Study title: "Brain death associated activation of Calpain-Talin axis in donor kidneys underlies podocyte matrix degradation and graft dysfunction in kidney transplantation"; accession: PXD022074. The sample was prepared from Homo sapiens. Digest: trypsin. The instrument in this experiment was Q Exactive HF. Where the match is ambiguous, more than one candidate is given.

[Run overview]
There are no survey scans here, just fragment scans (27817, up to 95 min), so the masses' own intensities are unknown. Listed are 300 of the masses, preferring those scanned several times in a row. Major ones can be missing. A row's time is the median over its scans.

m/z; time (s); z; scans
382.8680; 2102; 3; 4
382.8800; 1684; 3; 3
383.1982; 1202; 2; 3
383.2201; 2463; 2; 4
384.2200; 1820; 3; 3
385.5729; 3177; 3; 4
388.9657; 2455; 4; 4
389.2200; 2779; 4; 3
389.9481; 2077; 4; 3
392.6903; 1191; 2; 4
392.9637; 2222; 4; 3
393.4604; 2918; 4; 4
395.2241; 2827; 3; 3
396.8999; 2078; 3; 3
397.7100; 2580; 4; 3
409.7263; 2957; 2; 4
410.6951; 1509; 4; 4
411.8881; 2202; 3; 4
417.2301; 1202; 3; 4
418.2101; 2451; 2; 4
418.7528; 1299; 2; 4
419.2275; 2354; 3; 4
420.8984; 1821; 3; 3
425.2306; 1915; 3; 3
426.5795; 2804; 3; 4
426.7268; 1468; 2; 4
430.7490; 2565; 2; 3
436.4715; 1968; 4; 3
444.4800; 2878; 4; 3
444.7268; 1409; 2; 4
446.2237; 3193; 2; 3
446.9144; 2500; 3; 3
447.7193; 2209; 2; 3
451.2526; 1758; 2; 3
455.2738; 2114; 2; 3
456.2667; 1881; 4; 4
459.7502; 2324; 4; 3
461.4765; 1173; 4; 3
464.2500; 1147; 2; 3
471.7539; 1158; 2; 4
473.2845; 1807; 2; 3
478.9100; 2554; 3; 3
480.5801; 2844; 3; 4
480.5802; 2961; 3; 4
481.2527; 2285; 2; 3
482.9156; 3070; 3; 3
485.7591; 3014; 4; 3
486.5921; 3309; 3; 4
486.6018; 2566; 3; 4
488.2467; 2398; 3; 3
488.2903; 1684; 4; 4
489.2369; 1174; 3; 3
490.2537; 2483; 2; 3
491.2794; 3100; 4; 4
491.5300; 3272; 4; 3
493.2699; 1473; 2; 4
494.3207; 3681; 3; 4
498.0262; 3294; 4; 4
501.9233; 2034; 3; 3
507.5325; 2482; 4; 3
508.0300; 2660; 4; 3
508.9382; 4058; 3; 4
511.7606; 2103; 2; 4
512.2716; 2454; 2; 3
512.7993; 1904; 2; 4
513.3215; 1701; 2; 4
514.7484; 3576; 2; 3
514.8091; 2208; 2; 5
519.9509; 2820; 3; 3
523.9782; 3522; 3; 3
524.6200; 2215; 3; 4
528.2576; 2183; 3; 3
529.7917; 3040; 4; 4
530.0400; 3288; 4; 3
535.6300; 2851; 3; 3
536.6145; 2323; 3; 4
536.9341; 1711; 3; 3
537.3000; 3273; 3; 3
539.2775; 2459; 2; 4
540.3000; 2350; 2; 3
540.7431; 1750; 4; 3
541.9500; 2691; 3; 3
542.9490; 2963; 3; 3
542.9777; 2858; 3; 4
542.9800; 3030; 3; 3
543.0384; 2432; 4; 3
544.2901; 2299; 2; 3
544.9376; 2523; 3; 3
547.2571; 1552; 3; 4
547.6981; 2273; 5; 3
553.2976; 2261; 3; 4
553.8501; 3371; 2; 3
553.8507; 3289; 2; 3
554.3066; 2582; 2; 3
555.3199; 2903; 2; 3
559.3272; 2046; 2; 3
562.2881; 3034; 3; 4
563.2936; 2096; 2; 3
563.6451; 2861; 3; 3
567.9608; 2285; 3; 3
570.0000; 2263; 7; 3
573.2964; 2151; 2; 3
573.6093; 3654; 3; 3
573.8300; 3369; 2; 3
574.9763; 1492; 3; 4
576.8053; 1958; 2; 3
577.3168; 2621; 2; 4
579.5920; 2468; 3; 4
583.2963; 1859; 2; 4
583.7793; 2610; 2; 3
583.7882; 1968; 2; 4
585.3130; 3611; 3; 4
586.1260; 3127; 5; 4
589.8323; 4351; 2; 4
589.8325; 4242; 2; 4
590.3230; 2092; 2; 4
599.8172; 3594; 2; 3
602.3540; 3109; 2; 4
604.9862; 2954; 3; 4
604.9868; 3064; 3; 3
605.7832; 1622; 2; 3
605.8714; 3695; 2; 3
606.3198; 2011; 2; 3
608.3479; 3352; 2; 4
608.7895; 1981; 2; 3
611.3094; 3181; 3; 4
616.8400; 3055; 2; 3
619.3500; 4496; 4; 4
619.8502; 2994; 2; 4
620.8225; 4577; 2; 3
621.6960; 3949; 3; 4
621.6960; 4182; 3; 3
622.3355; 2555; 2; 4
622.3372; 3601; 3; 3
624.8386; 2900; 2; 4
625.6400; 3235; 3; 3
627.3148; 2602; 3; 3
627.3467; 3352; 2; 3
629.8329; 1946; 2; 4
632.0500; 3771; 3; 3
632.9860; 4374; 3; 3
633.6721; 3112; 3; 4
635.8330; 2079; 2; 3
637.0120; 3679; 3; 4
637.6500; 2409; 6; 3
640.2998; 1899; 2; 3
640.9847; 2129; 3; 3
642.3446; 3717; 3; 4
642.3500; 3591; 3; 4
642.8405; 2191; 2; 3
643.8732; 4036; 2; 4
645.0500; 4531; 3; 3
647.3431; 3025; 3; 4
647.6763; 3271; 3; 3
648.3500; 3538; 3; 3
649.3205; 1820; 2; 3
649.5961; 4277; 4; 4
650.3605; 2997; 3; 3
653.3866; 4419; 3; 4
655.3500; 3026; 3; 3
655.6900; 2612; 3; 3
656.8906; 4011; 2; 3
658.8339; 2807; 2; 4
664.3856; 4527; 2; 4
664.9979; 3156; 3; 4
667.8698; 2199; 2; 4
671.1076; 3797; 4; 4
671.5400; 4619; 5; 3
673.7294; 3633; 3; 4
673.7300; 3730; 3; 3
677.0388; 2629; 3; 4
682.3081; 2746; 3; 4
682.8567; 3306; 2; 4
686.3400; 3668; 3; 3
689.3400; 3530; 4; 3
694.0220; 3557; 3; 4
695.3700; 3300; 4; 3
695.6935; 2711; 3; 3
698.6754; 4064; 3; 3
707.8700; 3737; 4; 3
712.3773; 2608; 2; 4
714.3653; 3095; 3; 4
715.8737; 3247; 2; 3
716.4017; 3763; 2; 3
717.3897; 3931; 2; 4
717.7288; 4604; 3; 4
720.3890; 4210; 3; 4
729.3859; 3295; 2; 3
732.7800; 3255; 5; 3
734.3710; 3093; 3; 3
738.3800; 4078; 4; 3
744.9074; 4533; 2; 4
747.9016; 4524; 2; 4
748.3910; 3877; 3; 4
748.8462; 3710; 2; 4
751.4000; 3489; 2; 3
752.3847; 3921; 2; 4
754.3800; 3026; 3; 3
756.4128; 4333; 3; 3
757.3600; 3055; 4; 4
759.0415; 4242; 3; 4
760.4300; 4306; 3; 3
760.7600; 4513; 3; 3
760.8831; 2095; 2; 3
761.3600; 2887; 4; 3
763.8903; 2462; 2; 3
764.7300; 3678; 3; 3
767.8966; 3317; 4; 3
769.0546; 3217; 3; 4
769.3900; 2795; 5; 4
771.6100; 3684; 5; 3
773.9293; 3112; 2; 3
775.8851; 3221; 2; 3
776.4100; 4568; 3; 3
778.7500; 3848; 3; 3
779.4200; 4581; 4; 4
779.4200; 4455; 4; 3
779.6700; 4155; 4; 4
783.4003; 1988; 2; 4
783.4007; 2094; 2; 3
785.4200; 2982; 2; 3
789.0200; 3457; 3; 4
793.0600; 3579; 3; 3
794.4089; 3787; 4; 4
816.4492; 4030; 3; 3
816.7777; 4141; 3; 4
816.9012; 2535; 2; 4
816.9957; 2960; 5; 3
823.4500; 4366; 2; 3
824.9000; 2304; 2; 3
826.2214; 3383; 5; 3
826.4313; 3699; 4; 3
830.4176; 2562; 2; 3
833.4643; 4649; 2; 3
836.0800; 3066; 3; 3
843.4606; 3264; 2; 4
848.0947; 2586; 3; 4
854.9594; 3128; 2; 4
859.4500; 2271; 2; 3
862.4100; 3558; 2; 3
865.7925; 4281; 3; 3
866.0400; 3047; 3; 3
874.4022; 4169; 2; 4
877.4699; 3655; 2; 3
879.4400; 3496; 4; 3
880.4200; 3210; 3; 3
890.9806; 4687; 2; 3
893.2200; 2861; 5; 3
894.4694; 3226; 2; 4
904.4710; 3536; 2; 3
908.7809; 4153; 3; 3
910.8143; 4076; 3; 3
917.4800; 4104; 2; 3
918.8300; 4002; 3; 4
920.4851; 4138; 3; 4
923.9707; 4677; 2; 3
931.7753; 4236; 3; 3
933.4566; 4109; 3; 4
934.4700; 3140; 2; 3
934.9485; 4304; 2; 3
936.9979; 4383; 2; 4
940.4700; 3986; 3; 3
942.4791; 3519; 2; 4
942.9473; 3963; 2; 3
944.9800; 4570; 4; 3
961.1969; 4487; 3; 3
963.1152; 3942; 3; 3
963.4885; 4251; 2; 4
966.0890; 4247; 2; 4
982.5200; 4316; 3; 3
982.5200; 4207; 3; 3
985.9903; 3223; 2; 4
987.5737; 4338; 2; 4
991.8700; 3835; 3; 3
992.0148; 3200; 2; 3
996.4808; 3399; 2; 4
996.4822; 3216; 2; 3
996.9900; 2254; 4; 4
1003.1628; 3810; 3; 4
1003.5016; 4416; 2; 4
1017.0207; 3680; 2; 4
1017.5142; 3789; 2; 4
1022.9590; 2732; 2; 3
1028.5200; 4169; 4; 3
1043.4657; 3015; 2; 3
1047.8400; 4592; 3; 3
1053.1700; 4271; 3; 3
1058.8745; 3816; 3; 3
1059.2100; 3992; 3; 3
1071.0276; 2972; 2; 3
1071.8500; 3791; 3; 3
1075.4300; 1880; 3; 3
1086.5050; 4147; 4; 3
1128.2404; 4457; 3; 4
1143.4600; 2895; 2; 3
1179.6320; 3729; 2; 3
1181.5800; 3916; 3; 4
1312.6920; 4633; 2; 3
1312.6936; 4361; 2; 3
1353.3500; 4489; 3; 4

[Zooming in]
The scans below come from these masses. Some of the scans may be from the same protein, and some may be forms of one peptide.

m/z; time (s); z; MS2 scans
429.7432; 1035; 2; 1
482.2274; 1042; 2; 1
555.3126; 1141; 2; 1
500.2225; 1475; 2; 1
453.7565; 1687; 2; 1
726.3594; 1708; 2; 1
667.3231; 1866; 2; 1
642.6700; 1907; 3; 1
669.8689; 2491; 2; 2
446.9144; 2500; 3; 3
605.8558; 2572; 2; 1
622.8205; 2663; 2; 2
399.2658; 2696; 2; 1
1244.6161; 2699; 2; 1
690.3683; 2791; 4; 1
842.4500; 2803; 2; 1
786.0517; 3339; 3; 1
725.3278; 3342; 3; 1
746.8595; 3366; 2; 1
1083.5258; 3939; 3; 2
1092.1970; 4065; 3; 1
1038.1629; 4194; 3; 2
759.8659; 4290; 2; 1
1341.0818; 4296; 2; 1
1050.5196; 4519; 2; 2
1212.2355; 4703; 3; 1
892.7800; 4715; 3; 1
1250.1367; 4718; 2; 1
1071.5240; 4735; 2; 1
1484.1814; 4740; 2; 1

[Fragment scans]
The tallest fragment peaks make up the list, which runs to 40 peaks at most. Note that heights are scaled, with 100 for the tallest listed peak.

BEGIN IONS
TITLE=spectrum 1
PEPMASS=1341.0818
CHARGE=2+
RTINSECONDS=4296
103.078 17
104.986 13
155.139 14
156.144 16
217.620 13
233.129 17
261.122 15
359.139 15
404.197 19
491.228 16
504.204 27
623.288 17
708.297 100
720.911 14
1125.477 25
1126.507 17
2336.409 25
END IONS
Marked peaks: 404.197 y3 | 491.228 y4 | 1125.477 y10 | 261.122 b2 | 504.204 b4 | 708.297 b6 | 233.129 a2
Potential peptides:
* (+26.02)-YAQDFGLVEEAC(+57.02)FPYTGTDSPC(+57.02)K	0.40

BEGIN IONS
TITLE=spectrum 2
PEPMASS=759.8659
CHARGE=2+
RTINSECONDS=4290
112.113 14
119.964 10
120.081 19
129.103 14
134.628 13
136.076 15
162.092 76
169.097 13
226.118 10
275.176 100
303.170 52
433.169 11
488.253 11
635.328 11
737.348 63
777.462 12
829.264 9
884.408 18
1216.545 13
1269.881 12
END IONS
Marked peaks: 737.348 y7 | 884.408 y8 | 1216.545 y11 | 303.170 b2 | 488.253 b4 | 635.328 b5 | 129.103 y1-H2O | 112.113 a1 | 275.176 a2 | 433.169 internal PYGD | 120.081 immonium F | 136.076 immonium Y
Potential peptides:
* (+26.02)-IYANFFPYGDASK	0.35

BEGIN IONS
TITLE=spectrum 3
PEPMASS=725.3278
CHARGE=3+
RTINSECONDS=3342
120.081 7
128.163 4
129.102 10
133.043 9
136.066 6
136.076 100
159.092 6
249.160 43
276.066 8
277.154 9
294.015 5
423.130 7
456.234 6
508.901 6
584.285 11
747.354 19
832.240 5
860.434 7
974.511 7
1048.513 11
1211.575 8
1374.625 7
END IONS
Marked peaks: 456.234 y4 | 584.285 y5 | 747.354 y6 | 860.434 y7 | 1048.513 y9 | 1211.575 y10 | 1374.625 y11 | 277.154 b2 | 249.160 a2 | 276.066 internal C(+57.02)D | 423.130 internal C(+57.02)DF | 120.081 immonium F | 133.043 immonium C(cam) | 136.076 immonium Y
Potential peptides:
* YLC(+57.02)DFTYYTSLYQSHGR	0.99

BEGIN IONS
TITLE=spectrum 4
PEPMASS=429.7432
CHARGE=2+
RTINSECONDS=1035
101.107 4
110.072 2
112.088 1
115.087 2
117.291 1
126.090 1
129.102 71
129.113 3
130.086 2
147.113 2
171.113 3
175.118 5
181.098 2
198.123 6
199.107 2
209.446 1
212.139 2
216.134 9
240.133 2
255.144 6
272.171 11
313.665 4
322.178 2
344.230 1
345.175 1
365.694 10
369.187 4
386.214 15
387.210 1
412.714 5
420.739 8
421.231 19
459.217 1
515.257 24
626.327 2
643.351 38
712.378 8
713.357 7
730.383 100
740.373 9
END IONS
Marked peaks: 175.118 y1 | 272.171 y2 | 386.214 y3 | 515.257 y4 | 643.351 y5 | 322.178 y5++ | 730.383 y6 | 365.694 y6++ | 216.134 b2 | 344.230 b3 | 255.144 y2-NH3 | 369.187 y3-NH3 | 626.327 y5-NH3 | 313.665 y5-NH3++ | 712.378 y6-H2O | 713.357 y6-NH3 | 198.123 b2-H2O | 199.107 b2-NH3 | 101.107 a1 | 420.739 p-H2O++ | 421.231 p-NH3++ | 345.175 internal SKE | 459.217 internal SKEN | 112.088 immonium R-NH3 | 129.113 immonium R
Potential peptides:
* KSKENPR	0.99

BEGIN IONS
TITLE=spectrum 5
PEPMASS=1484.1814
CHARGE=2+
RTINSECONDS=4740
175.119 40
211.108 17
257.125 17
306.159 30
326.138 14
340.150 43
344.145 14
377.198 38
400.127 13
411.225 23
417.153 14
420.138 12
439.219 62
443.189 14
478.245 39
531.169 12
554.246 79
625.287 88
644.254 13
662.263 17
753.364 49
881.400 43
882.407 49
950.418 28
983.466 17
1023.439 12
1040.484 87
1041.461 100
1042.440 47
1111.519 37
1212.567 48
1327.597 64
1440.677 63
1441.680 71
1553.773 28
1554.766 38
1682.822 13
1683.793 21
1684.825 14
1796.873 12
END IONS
Marked peaks: 175.119 y1 | 306.159 y2 | 377.198 y3 | 478.245 y4 | 753.364 y6 | 882.407 y7 | 983.466 y8 | 1040.484 y9 | 1111.519 y10 | 1212.567 y11 | 1327.597 y12 | 1440.677 y13 | 1553.773 y14 | 1682.822 y15 | 211.108 b2 | 340.150 b3 | 439.219 b4 | 554.246 b5 | 625.287 b6 | 881.400 b8 | 411.225 a4 | 257.125 internal QQ | 344.145 internal EVD | 417.153 internal QQC(+57.02) | 420.138 internal QC(+57.02)M | 443.189 internal DAQQ | 1441.680 y13 13C | 1554.766 y14 13C
Potential peptides:
* (-17.03)-QVEVDAQQC(+57.02)MLEILDTAGTEQFTAMR	0.99

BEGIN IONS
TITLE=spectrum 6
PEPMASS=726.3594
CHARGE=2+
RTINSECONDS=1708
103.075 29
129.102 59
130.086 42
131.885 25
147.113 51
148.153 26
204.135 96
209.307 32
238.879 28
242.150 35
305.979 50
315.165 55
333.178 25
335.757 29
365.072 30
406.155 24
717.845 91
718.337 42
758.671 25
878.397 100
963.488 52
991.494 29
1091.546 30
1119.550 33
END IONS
Marked peaks: 147.113 y1 | 204.135 y2 | 333.178 y3 | 878.397 b7 | 991.494 b8 | 1119.550 b9 | 129.102 y1-H2O | 130.086 y1-NH3 | 315.165 y3-H2O | 963.488 a8 | 1091.546 a9 | 717.845 p-NH3++ | 242.150 internal QL
Potential peptides:
* REFTESQLQEGK	0.90

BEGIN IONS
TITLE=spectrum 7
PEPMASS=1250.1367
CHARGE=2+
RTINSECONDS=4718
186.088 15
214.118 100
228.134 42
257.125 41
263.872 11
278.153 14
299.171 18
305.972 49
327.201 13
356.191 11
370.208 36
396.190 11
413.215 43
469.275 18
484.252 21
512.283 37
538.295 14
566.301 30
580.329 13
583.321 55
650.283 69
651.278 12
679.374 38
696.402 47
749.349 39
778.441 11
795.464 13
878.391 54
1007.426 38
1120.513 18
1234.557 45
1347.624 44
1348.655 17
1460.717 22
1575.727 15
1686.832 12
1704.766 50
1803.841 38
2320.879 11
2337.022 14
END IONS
Marked peaks: 278.153 y2 | 650.283 y5 | 749.349 y6 | 878.391 y7 | 1007.426 y8 | 1120.513 y9 | 1234.557 y10 | 1347.624 y11 | 1460.717 y12 | 1575.727 y13 | 1704.766 y14 | 1803.841 y15 | 214.118 b2 | 327.201 b3 | 512.283 b5 | 583.321 b6 | 696.402 b7 | 795.464 b8 | 566.301 b6-NH3 | 679.374 b7-NH3 | 778.441 b8-NH3 | 186.088 internal NA | 228.134 internal NI | 257.125 internal NAA | 299.171 internal INA | 370.208 internal INAA | 413.215 internal NINA
Potential peptides:
* VNINAALVEDIINLEEVNEEMK	0.99

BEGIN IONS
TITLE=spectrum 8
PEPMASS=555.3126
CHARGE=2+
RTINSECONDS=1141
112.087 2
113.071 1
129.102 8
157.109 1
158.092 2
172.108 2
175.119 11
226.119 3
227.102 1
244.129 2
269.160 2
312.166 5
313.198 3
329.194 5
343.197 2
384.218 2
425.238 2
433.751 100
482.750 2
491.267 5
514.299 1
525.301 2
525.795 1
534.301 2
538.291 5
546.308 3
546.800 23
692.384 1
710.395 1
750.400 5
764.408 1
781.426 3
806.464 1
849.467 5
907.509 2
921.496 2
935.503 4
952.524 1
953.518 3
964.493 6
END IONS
Marked peaks: 175.119 y1 | 329.194 y3 | 710.395 y6 | 384.218 y7++ | 433.751 y8++ | 491.267 y9++ | 244.129 b2 | 343.197 b3 | 781.426 b7 | 935.503 b9 | 157.109 y1-H2O | 158.092 y1-NH3 | 312.166 y3-NH3 | 750.400 y7-NH3 | 849.467 y8-NH3 | 425.238 y8-NH3++ | 964.493 y9-NH3 | 482.750 y9-NH3++ | 226.119 b2-H2O | 227.102 b2-NH3 | 764.408 b7-NH3 | 907.509 a9 | 546.308 p-H2O++ | 546.800 p-NH3++ | 313.198 internal VGR | 112.087 immonium R-NH3
Potential peptides:
* KDVGRPQPGR	0.99

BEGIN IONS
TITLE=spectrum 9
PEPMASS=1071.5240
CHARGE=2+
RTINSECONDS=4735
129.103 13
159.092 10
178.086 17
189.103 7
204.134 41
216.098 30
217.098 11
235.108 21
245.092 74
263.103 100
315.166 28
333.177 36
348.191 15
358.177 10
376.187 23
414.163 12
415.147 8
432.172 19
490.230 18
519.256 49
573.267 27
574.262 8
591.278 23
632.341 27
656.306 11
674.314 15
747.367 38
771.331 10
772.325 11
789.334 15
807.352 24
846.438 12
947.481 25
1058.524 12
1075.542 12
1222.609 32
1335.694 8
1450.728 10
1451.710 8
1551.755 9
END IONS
Marked peaks: 204.134 y2 | 333.177 y3 | 519.256 y4 | 632.341 y5 | 747.367 y6 | 846.438 y7 | 947.481 y8 | 1075.542 y9 | 1222.609 y10 | 1335.694 y11 | 1450.728 y12 | 263.103 b2 | 376.187 b3 | 490.230 b4 | 591.278 b5 | 807.352 b7 | 129.103 y1-H2O | 315.166 y3-H2O | 1058.524 y9-NH3 | 245.092 b2-H2O | 358.177 b3-H2O | 573.267 b5-H2O | 674.314 b6-H2O | 789.334 b7-H2O | 178.086 a1 | 235.108 a2 | 348.191 a3 | 216.098 internal NT | 432.172 internal NTTD | 159.092 immonium W
Potential peptides:
* (+42.01)-YGINTTDIFQTVDLWEGK	0.85

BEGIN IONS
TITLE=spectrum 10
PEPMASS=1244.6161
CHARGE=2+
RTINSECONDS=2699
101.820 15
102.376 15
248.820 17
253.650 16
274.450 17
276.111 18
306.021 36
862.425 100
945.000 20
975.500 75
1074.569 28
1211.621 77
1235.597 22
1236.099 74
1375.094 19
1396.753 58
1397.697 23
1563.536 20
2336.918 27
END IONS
Marked peaks: 862.425 y8 | 975.500 y9 | 1074.569 y10 | 1211.621 y11 | 1396.753 y13 | 1235.597 p-H2O++ | 1236.099 p-NH3++
Potential peptides:
* EFTESQLQEGKHVIGLQMGSNR	0.60

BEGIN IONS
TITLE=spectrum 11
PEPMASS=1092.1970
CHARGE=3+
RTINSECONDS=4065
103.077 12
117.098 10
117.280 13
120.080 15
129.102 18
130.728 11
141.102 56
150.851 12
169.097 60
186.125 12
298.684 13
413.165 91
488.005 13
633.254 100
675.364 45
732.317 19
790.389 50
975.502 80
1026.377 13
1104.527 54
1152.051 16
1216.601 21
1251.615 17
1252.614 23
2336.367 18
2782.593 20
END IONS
Marked peaks: 675.364 y6 | 790.389 y7 | 975.502 y9 | 1104.527 y10 | 1251.615 y11 | 169.097 b2 | 413.165 b4 | 633.254 b6 | 732.317 b7 | 141.102 a2 | 186.125 internal GK | 120.080 immonium F | 1252.614 y11 13C
Potential peptides:
* (+26.02)-AAEDYGVIKTDMFQTVDLFEGKDMAAVQR	0.40

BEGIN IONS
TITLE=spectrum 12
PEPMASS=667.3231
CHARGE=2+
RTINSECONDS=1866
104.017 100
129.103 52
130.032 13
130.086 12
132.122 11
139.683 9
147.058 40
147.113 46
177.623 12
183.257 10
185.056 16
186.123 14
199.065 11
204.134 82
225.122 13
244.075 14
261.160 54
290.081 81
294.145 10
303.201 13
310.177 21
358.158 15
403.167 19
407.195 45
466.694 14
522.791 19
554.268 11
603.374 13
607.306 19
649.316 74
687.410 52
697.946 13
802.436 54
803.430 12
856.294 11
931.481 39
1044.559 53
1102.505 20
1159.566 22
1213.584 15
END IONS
Marked peaks: no assignments
Potential peptides: no peptide assigned

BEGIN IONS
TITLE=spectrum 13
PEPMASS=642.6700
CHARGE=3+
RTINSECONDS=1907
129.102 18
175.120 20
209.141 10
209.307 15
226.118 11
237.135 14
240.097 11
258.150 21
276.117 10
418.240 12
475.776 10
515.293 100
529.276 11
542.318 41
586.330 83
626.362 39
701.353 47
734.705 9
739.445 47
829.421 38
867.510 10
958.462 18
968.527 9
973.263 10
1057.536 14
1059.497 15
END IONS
Marked peaks: 175.120 y1 | 418.240 y4 | 515.293 y5 | 258.150 y5++ | 586.330 y6 | 701.353 y7 | 829.421 y8 | 958.462 y9 | 1059.497 y10 | 626.362 b5 | 739.445 b6 | 867.510 b7 | 475.776 b8-H2O++
Potential peptides:
* VLREQLQTEQDAPAATR	0.99

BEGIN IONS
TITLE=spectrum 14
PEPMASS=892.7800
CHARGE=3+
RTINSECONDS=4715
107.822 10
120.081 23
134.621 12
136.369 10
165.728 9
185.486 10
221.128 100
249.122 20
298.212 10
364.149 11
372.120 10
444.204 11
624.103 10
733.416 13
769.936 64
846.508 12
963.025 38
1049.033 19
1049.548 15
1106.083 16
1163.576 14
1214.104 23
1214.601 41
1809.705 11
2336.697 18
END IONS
Marked peaks: 733.416 y7 | 846.508 y8 | 769.936 y13++ | 963.025 y17++ | 1214.104 y22++ | 249.122 b2 | 364.149 b3 | 221.128 a2 | 298.212 internal IIA | 120.081 immonium F | 1214.601 y22++ 13C
Potential peptides:
* TFDTNGDGTIDFREFIIALSVTSR picked at isotope +1	0.60
* TFDTN(+0.98)GDGTIDFREFIIALSVTSR	0.30
Either deamidation, or the instrument picked a heavier isotope.

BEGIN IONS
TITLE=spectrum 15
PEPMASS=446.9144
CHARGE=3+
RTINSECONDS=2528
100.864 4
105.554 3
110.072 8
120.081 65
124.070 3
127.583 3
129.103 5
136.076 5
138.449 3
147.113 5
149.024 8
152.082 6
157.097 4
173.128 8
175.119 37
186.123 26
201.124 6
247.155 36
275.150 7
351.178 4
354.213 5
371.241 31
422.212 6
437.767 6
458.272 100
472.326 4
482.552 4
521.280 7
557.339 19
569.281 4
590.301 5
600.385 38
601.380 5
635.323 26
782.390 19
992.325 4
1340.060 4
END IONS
Marked peaks: 175.119 y1 | 371.241 y3 | 186.123 y3++ | 458.272 y4 | 557.339 y5 | 351.178 b3 | 521.280 b5 | 635.323 b6 | 782.390 b7 | 354.213 y3-NH3 | 422.212 internal HGIN | 110.072 immonium H | 120.081 immonium F
Potential peptides:
* NVHGINFVSPVR	0.99

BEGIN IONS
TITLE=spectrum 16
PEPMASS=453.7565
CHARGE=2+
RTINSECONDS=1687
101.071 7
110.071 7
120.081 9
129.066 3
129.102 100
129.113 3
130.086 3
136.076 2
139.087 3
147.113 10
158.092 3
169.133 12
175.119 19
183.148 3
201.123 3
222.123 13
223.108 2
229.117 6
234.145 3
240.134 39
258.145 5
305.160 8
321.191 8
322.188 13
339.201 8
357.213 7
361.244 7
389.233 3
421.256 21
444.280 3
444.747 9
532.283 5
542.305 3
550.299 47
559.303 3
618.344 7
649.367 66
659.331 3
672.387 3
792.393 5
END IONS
Marked peaks: 175.119 y1 | 322.188 y2 | 421.256 y3 | 550.299 y4 | 649.367 y5 | 389.233 y6++ | 258.145 b2 | 357.213 b3 | 158.092 y1-NH3 | 305.160 y2-NH3 | 532.283 y4-H2O | 240.134 b2-H2O | 339.201 b3-H2O | 444.747 p-H2O++ | 201.123 internal VE-CO | 229.117 internal VE | 120.081 immonium F | 129.113 immonium R
Potential peptides:
* EKVEVFR	0.99

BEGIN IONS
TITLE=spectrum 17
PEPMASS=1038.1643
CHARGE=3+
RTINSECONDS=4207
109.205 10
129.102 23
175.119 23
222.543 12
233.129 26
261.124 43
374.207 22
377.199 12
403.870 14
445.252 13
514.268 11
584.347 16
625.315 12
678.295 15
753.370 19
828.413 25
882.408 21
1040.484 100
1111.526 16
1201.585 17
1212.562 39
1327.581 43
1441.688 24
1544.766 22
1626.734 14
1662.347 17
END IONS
Against scan 5, this peptide measures about 145.12 Da heavier. The peaks in common include that scan's y1, y3, y6, y7, y9, y10, y11 and y12. Shifted by that mass: scan 5's b4 to 584.347 (b5 here).
Marked peaks: 175.119 y1 | 377.199 y3 | 625.315 y5 | 753.370 y6 | 882.408 y7 | 1040.484 y9 | 1111.526 y10 | 1212.562 y11 | 1327.581 y12 | 584.347 b5
Potential peptides:
* KQVEVDAQQC(+57.02)MLEILDTAGTEQFTAMR	0.90

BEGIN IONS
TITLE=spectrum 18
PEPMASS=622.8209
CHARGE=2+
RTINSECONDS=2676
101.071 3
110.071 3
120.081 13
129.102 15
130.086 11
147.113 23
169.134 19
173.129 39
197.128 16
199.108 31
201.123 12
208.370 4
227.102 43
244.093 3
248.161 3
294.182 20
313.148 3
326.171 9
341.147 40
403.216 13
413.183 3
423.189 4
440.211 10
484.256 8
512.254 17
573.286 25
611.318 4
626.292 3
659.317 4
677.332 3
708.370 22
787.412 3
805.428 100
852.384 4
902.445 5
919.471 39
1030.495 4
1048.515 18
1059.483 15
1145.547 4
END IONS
Marked peaks: 147.113 y1 | 294.182 y2 | 611.318 y5 | 708.370 y6 | 805.428 y7 | 403.216 y7++ | 919.471 y8 | 1048.515 y9 | 573.286 y10++ | 197.128 b2 | 326.171 b3 | 440.211 b4 | 852.384 b8 | 129.102 y1-H2O | 130.086 y1-NH3 | 787.412 y7-H2O | 902.445 y8-NH3 | 1030.495 y9-H2O | 423.189 b4-NH3 | 169.134 a2 | 199.108 internal PE-CO | 227.102 internal PE | 244.093 internal EN | 341.147 internal PEN | 413.183 internal PPSM | 512.254 internal PPSMV | 659.317 internal PPSMVF | 120.081 immonium F
Potential peptides:
* VPENPPSMVFK	0.99

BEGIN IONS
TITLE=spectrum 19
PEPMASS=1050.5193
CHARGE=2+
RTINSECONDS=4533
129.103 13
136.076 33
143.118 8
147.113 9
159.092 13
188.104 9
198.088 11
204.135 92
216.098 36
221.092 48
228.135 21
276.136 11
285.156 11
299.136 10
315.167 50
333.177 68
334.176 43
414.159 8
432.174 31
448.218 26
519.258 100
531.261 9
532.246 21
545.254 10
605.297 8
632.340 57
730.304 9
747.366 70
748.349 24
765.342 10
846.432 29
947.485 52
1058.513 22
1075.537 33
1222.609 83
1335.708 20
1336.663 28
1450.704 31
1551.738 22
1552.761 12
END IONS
Compared with scan 9, the neutral mass is about 42.01 Da lighter. Recurring here: that scan's y5, y6, y7, y8, y9, y10, y11 and y12. Shifted by that mass: that scan's b2 to 221.092, b3 to 334.176, b4 to 448.218, b7 to 765.342.
Marked peaks: 147.113 y1 | 204.135 y2 | 333.177 y3 | 519.258 y4 | 632.340 y5 | 747.366 y6 | 846.432 y7 | 947.485 y8 | 1075.537 y9 | 1222.609 y10 | 1335.708 y11 | 1450.704 y12 | 221.092 b2 | 334.176 b3 | 448.218 b4 | 765.342 b7 | 129.103 y1-H2O | 315.167 y3-H2O | 1058.513 y9-NH3 | 531.261 b5-H2O | 532.246 b5-NH3 | 188.104 internal NT-CO | 198.088 internal NT-H2O | 216.098 internal NT | 228.135 internal IN | 276.136 internal FQ | 285.156 internal GIN | 432.174 internal NTTD | 136.076 immonium Y | 159.092 immonium W
Potential peptides:
* YGINTTDIFQTVDLWEGK	0.99

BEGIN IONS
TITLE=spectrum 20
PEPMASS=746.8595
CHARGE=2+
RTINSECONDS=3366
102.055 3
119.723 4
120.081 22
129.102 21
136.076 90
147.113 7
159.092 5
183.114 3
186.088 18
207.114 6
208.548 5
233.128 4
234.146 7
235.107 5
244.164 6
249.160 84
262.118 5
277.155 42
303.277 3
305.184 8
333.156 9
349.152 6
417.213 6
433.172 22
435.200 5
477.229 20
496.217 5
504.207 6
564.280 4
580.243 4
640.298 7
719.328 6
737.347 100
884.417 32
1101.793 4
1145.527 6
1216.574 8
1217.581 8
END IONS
Marked peaks: 147.113 y1 | 234.146 y2 | 305.184 y3 | 477.229 y5 | 640.298 y6 | 737.347 y7 | 884.417 y8 | 1145.527 y10 | 1216.574 y11 | 277.155 b2 | 129.102 y1-H2O | 719.328 y7-H2O | 249.160 a2 | 186.088 internal AN | 207.114 internal YA-CO | 235.107 internal YA | 262.118 internal NF | 333.156 internal ANF | 349.152 internal YAN | 433.172 internal PYGD | 496.217 internal YANF | 504.207 internal PYGDA | 120.081 immonium F | 136.076 immonium Y | 1217.581 y11 13C
Potential peptides:
* IYANFFPYGDASK	0.99

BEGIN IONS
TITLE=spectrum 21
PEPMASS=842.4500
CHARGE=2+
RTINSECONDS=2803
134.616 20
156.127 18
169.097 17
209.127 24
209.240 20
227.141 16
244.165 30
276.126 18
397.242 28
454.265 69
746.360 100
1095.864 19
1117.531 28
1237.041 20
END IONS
Marked peaks: 746.360 y6 | 1117.531 y10 | 227.141 b2 | 397.242 b4 | 454.265 b5 | 209.127 b2-H2O
Potential peptides:
* (+26.02)-VTVAGLAGKDPVQC(+57.02)SR	0.40

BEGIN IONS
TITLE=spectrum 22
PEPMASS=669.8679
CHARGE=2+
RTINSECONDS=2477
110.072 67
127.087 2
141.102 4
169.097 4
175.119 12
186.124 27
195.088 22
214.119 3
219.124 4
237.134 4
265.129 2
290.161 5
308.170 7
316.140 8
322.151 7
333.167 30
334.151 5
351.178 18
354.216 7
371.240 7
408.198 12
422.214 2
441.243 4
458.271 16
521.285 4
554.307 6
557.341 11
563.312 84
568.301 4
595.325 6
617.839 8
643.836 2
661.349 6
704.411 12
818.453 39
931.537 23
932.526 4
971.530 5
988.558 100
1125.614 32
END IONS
Same neutral mass as scan 15, in a different charge state. Recurring here: scan 15's b3, b5, y1, y3, y4 and y5.
Marked peaks: 175.119 y1 | 371.240 y3 | 458.271 y4 | 557.341 y5 | 704.411 y6 | 818.453 y7 | 931.537 y8 | 988.558 y9 | 1125.614 y10 | 563.312 y10++ | 214.119 b2 | 351.178 b3 | 408.198 b4 | 521.285 b5 | 354.216 y3-NH3 | 971.530 y9-NH3 | 554.307 y10-H2O++ | 333.167 b3-H2O | 334.151 b3-NH3 | 186.124 a2 | 661.349 p-NH3++ | 195.088 internal HG | 237.134 internal VH | 308.170 internal HGI | 422.214 internal HGIN | 110.072 immonium H
Potential peptides:
* NVHGINFVSPVR	0.99

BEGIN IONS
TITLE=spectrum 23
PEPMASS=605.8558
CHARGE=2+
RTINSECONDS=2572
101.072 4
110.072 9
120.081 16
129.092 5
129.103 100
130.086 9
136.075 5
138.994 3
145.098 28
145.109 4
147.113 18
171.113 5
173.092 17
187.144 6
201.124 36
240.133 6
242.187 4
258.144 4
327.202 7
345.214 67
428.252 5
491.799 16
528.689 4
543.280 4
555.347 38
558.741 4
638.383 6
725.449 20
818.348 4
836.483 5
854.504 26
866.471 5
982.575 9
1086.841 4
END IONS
Marked peaks: 147.113 y1 | 345.214 y3 | 555.347 y5 | 725.449 y7 | 854.504 y8 | 982.575 y9 | 491.799 y9++ | 543.280 b5 | 129.103 y1-H2O | 130.086 y1-NH3 | 327.202 y3-H2O | 836.483 y8-H2O | 201.124 a2 | 171.113 internal GI | 240.133 internal KE-H2O | 242.187 internal IK | 258.144 internal KE | 428.252 internal IKEG
Potential peptides:
* DIKEGIPLPTK	0.99

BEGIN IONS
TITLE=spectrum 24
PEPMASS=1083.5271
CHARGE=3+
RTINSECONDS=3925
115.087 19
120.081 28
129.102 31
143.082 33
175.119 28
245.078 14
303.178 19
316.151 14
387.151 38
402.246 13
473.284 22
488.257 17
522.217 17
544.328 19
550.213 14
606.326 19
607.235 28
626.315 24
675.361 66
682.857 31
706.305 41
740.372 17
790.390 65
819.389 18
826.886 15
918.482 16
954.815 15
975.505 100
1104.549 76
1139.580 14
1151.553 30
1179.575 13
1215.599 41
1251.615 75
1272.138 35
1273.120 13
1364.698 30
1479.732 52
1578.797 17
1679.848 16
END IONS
Marked peaks: 175.119 y1 | 303.178 y2 | 402.246 y3 | 473.284 y4 | 544.328 y5 | 675.361 y6 | 790.390 y7 | 918.482 y8 | 975.505 y9 | 488.257 y9++ | 1104.549 y10 | 1251.615 y11 | 626.315 y11++ | 1364.698 y12 | 682.857 y12++ | 1479.732 y13 | 740.372 y13++ | 1578.797 y14 | 1679.848 y15 | 1151.553 y20++ | 1215.599 y21++ | 1272.138 y22++ | 143.082 b2 | 387.151 b4 | 550.213 b5 | 607.235 b6 | 706.305 b7 | 819.389 b8 | 826.886 b15-H2O++ | 115.087 a2 | 522.217 a5 | 245.078 internal ED | 316.151 internal TVD | 120.081 immonium F
Potential peptides:
* AAEDYGVIKTDMFQTVDLFEGKDMAAVQR	0.99

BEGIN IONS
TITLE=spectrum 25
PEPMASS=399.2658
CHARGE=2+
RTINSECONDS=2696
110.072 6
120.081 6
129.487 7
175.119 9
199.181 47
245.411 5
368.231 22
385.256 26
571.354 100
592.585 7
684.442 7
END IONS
Marked peaks: 175.119 y1 | 385.256 y3 | 571.354 y5 | 684.442 y6 | 368.231 y3-NH3 | 199.181 a2
Potential peptides:
* LLSVPLR	0.99

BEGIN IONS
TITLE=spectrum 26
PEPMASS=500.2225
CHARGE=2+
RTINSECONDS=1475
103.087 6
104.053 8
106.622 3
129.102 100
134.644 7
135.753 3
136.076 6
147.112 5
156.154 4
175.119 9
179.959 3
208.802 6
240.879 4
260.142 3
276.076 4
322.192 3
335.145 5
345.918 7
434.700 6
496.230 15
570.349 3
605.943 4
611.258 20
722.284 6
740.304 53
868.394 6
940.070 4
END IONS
Marked peaks: 175.119 y1 | 496.230 y3 | 611.258 y4 | 740.304 y5 | 868.394 y6 | 434.700 y6++ | 260.142 b2 | 722.284 y5-H2O | 104.053 immonium M
Potential peptides:
* MKEDC(+71.04)FR	0.75

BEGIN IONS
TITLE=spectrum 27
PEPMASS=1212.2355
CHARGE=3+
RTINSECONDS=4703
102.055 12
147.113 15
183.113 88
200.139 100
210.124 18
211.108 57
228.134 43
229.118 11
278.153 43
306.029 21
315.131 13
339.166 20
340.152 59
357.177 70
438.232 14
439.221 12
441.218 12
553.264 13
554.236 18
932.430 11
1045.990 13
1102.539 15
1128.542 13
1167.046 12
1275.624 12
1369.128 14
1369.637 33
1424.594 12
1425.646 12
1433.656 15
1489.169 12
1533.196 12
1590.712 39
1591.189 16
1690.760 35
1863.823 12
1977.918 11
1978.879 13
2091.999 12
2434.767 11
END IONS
Marked peaks: 147.113 y1 | 278.153 y2 | 441.218 y3 | 1128.542 y9 | 1275.624 y10 | 1690.760 y14 | 1977.918 y17 | 1045.990 y18++ | 1102.539 y19++ | 1167.046 y20++ | 1369.128 y23++ | 228.134 b2 | 357.177 b3 | 210.124 b2-H2O | 211.108 b2-NH3 | 339.166 b3-H2O | 340.152 b3-NH3 | 438.232 b4-H2O | 439.221 b4-NH3 | 553.264 b5-H2O | 554.236 b5-NH3 | 200.139 a2 | 229.118 internal VE | 315.131 internal DAQ | 102.055 immonium E | 1369.637 y23++ 13C
Potential peptides:
* QVEVDAQQC(+57.02)MLEILDTAGTEQFTAMRDLYMK	0.90

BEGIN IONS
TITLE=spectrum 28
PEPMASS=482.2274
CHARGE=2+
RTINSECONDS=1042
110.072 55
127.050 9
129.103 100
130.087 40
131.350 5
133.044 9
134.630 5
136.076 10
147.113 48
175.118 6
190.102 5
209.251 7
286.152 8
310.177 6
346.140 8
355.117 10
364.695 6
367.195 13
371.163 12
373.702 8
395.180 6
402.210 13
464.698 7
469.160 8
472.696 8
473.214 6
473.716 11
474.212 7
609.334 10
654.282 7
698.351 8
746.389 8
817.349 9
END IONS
Marked peaks: 147.113 y1 | 310.177 y2 | 367.195 y3 | 609.334 y5 | 746.389 y6 | 373.702 y6++ | 402.210 y7++ | 355.117 b3 | 469.160 b4 | 654.282 b6 | 817.349 b7 | 129.103 y1-H2O | 130.087 y1-NH3 | 133.044 a1 | 473.214 p-H2O++ | 473.716 p-NH3++ | 110.072 immonium H | 136.076 immonium Y
Potential peptides:
* C(+57.02)GHNKGYK	0.99

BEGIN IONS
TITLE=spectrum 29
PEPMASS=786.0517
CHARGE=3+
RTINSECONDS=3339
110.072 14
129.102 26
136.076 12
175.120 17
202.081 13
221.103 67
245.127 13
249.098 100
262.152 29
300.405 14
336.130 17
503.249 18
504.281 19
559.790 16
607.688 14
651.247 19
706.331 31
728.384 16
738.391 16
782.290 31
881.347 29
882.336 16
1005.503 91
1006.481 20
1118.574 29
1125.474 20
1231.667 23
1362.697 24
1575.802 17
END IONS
Marked peaks: 175.120 y1 | 262.152 y2 | 504.281 y4 | 706.331 y6 | 1005.503 y9 | 503.249 y9++ | 1118.574 y10 | 559.790 y10++ | 1231.667 y11 | 1362.697 y12 | 738.391 y13++ | 249.098 b2 | 336.130 b3 | 651.247 b6 | 782.290 b7 | 881.347 b8 | 1125.474 b10 | 245.127 y2-NH3 | 221.103 a2 | 202.081 internal SN | 110.072 immonium H
Potential peptides:
* (-17.03)-QHSNSNMVIMLIGNKSDLESR	0.99

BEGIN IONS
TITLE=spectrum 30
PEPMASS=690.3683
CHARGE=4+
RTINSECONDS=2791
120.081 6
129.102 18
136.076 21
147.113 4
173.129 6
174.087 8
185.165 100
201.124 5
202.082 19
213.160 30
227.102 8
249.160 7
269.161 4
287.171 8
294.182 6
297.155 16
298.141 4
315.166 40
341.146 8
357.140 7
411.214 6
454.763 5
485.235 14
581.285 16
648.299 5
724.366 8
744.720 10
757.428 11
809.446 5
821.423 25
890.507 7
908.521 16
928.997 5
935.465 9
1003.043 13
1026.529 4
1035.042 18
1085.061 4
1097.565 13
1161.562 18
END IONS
Marked peaks: 147.113 y1 | 294.182 y2 | 724.366 y6 | 821.423 y7 | 411.214 y7++ | 935.465 y8 | 1161.562 y10 | 581.285 y10++ | 928.997 y17++ | 1035.042 y19++ | 744.720 y20+++ | 213.160 b2 | 129.102 y1-H2O | 757.428 y7-CH4SO | 1097.565 y10-CH4SO | 1003.043 y19-CH4SO++ | 1026.529 y19-NH3++ | 185.165 a2 | 173.129 internal SL-CO | 174.087 internal NS-CO | 201.124 internal SL | 202.082 internal NS | 227.102 internal PE | 297.155 internal NSL-H2O | 315.166 internal NSL | 341.146 internal PEN | 357.140 internal PDGS | 485.235 internal PDGSK | 120.081 immonium F | 136.076 immonium Y
Potential peptides:
* LVNSLYPDGSKPVKVPENPPSM(+15.99)VFK	0.90

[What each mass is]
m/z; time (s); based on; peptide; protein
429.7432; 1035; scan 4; KSKENPR; TAGLN2
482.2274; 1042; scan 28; C(+57.02)GHNKGYK; PGPEP1
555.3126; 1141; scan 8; KDVGRPQPGR; TAGLN2
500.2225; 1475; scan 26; MKEDC(+71.04)FR (uncertain); CTSC, if the peptide is right
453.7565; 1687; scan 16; EKVEVFR; IFT27
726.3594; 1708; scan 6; REFTESQLQEGK; TAGLN
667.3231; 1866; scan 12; unknown; -
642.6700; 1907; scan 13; VLREQLQTEQDAPAATR; RNF170
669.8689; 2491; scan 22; NVHGINFVSPVR; CTSC
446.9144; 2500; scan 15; NVHGINFVSPVR; CTSC
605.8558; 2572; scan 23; DIKEGIPLPTK; MRPL11
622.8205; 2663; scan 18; VPENPPSMVFK; TAGLN
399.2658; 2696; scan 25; LLSVPLR; PYCARD
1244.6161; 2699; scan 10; EFTESQLQEGKHVIGLQMGSNR (uncertain); TAGLN, if the peptide is right
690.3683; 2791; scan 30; LVNSLYPDGSKPVKVPENPPSM(+15.99)VFK; TAGLN
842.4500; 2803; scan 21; (+26.02)-VTVAGLAGKDPVQC(+57.02)SR (only a guess); PARK7, if the peptide is right
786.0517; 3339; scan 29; (-17.03)-QHSNSNMVIMLIGNKSDLESR; RAB2A
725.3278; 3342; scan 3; YLC(+57.02)DFTYYTSLYQSHGR; PGPEP1
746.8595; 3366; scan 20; IYANFFPYGDASK; HPCAL1 (or a close relative)
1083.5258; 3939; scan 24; AAEDYGVIKTDMFQTVDLFEGKDMAAVQR; TAGLN
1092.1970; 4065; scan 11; (+26.02)-AAEDYGVIKTDMFQTVDLFEGKDMAAVQR (only a guess); TAGLN, if the peptide is right
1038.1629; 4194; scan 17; KQVEVDAQQC(+57.02)MLEILDTAGTEQFTAMR; RAP1B
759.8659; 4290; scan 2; (+26.02)-IYANFFPYGDASK (only a guess); HPCAL1 (or a close relative), if the peptide is right
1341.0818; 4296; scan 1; (+26.02)-YAQDFGLVEEAC(+57.02)FPYTGTDSPC(+57.02)K (only a guess); CTSC, if the peptide is right
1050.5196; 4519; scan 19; YGINTTDIFQTVDLWEGK; TAGLN2
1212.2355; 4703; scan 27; QVEVDAQQC(+57.02)MLEILDTAGTEQFTAMRDLYMK; RAP1B (or a close relative)
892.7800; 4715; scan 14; TFDTNGDGTIDFREFIIALSVTSR picked at isotope +1 (uncertain); HPCAL1
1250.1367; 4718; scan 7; VNINAALVEDIINLEEVNEEMK; MRRF
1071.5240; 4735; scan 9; (+42.01)-YGINTTDIFQTVDLWEGK; TAGLN2
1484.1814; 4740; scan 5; (-17.03)-QVEVDAQQC(+57.02)MLEILDTAGTEQFTAMR; RAP1B (or a close relative)

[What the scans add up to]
- Scans 3 and 28: 2 peptides of Pyroglutamyl-peptidase 1 (PGPEP1, Q9NXJ5). These scans cover residues 87-94 and 147-163 of its 209 residues.
- Scans 4, 8, 9 and 19: 3 peptides of Transgelin-2 (TAGLN2, P37802). These scans cover residues 40-49, 103-120 and 154-160 of its 199 residues.
- Scans 5, 17 and 27: 3 peptides of Ras-related protein Rap-1b (RAP1B, P61224). These scans cover residues 42-73 of its 184 residues. 2 of the peptides could also come from a close relative.
- Scans 6, 18, 24 and 30: 4 peptides of Transgelin (TAGLN, Q01995). These scans cover residues 65-89, 100-128 and 161-172 of its 201 residues. Scans 10 and 11 may belong here too.
- Scans 14 and 20: 2 peptides of Hippocalcin-like protein 1 (HPCAL1, P37235). These scans cover residues 51-63 and 71-94 of its 193 residues. 1 of the peptides could also come from a close relative. Scan 2 may belong here too.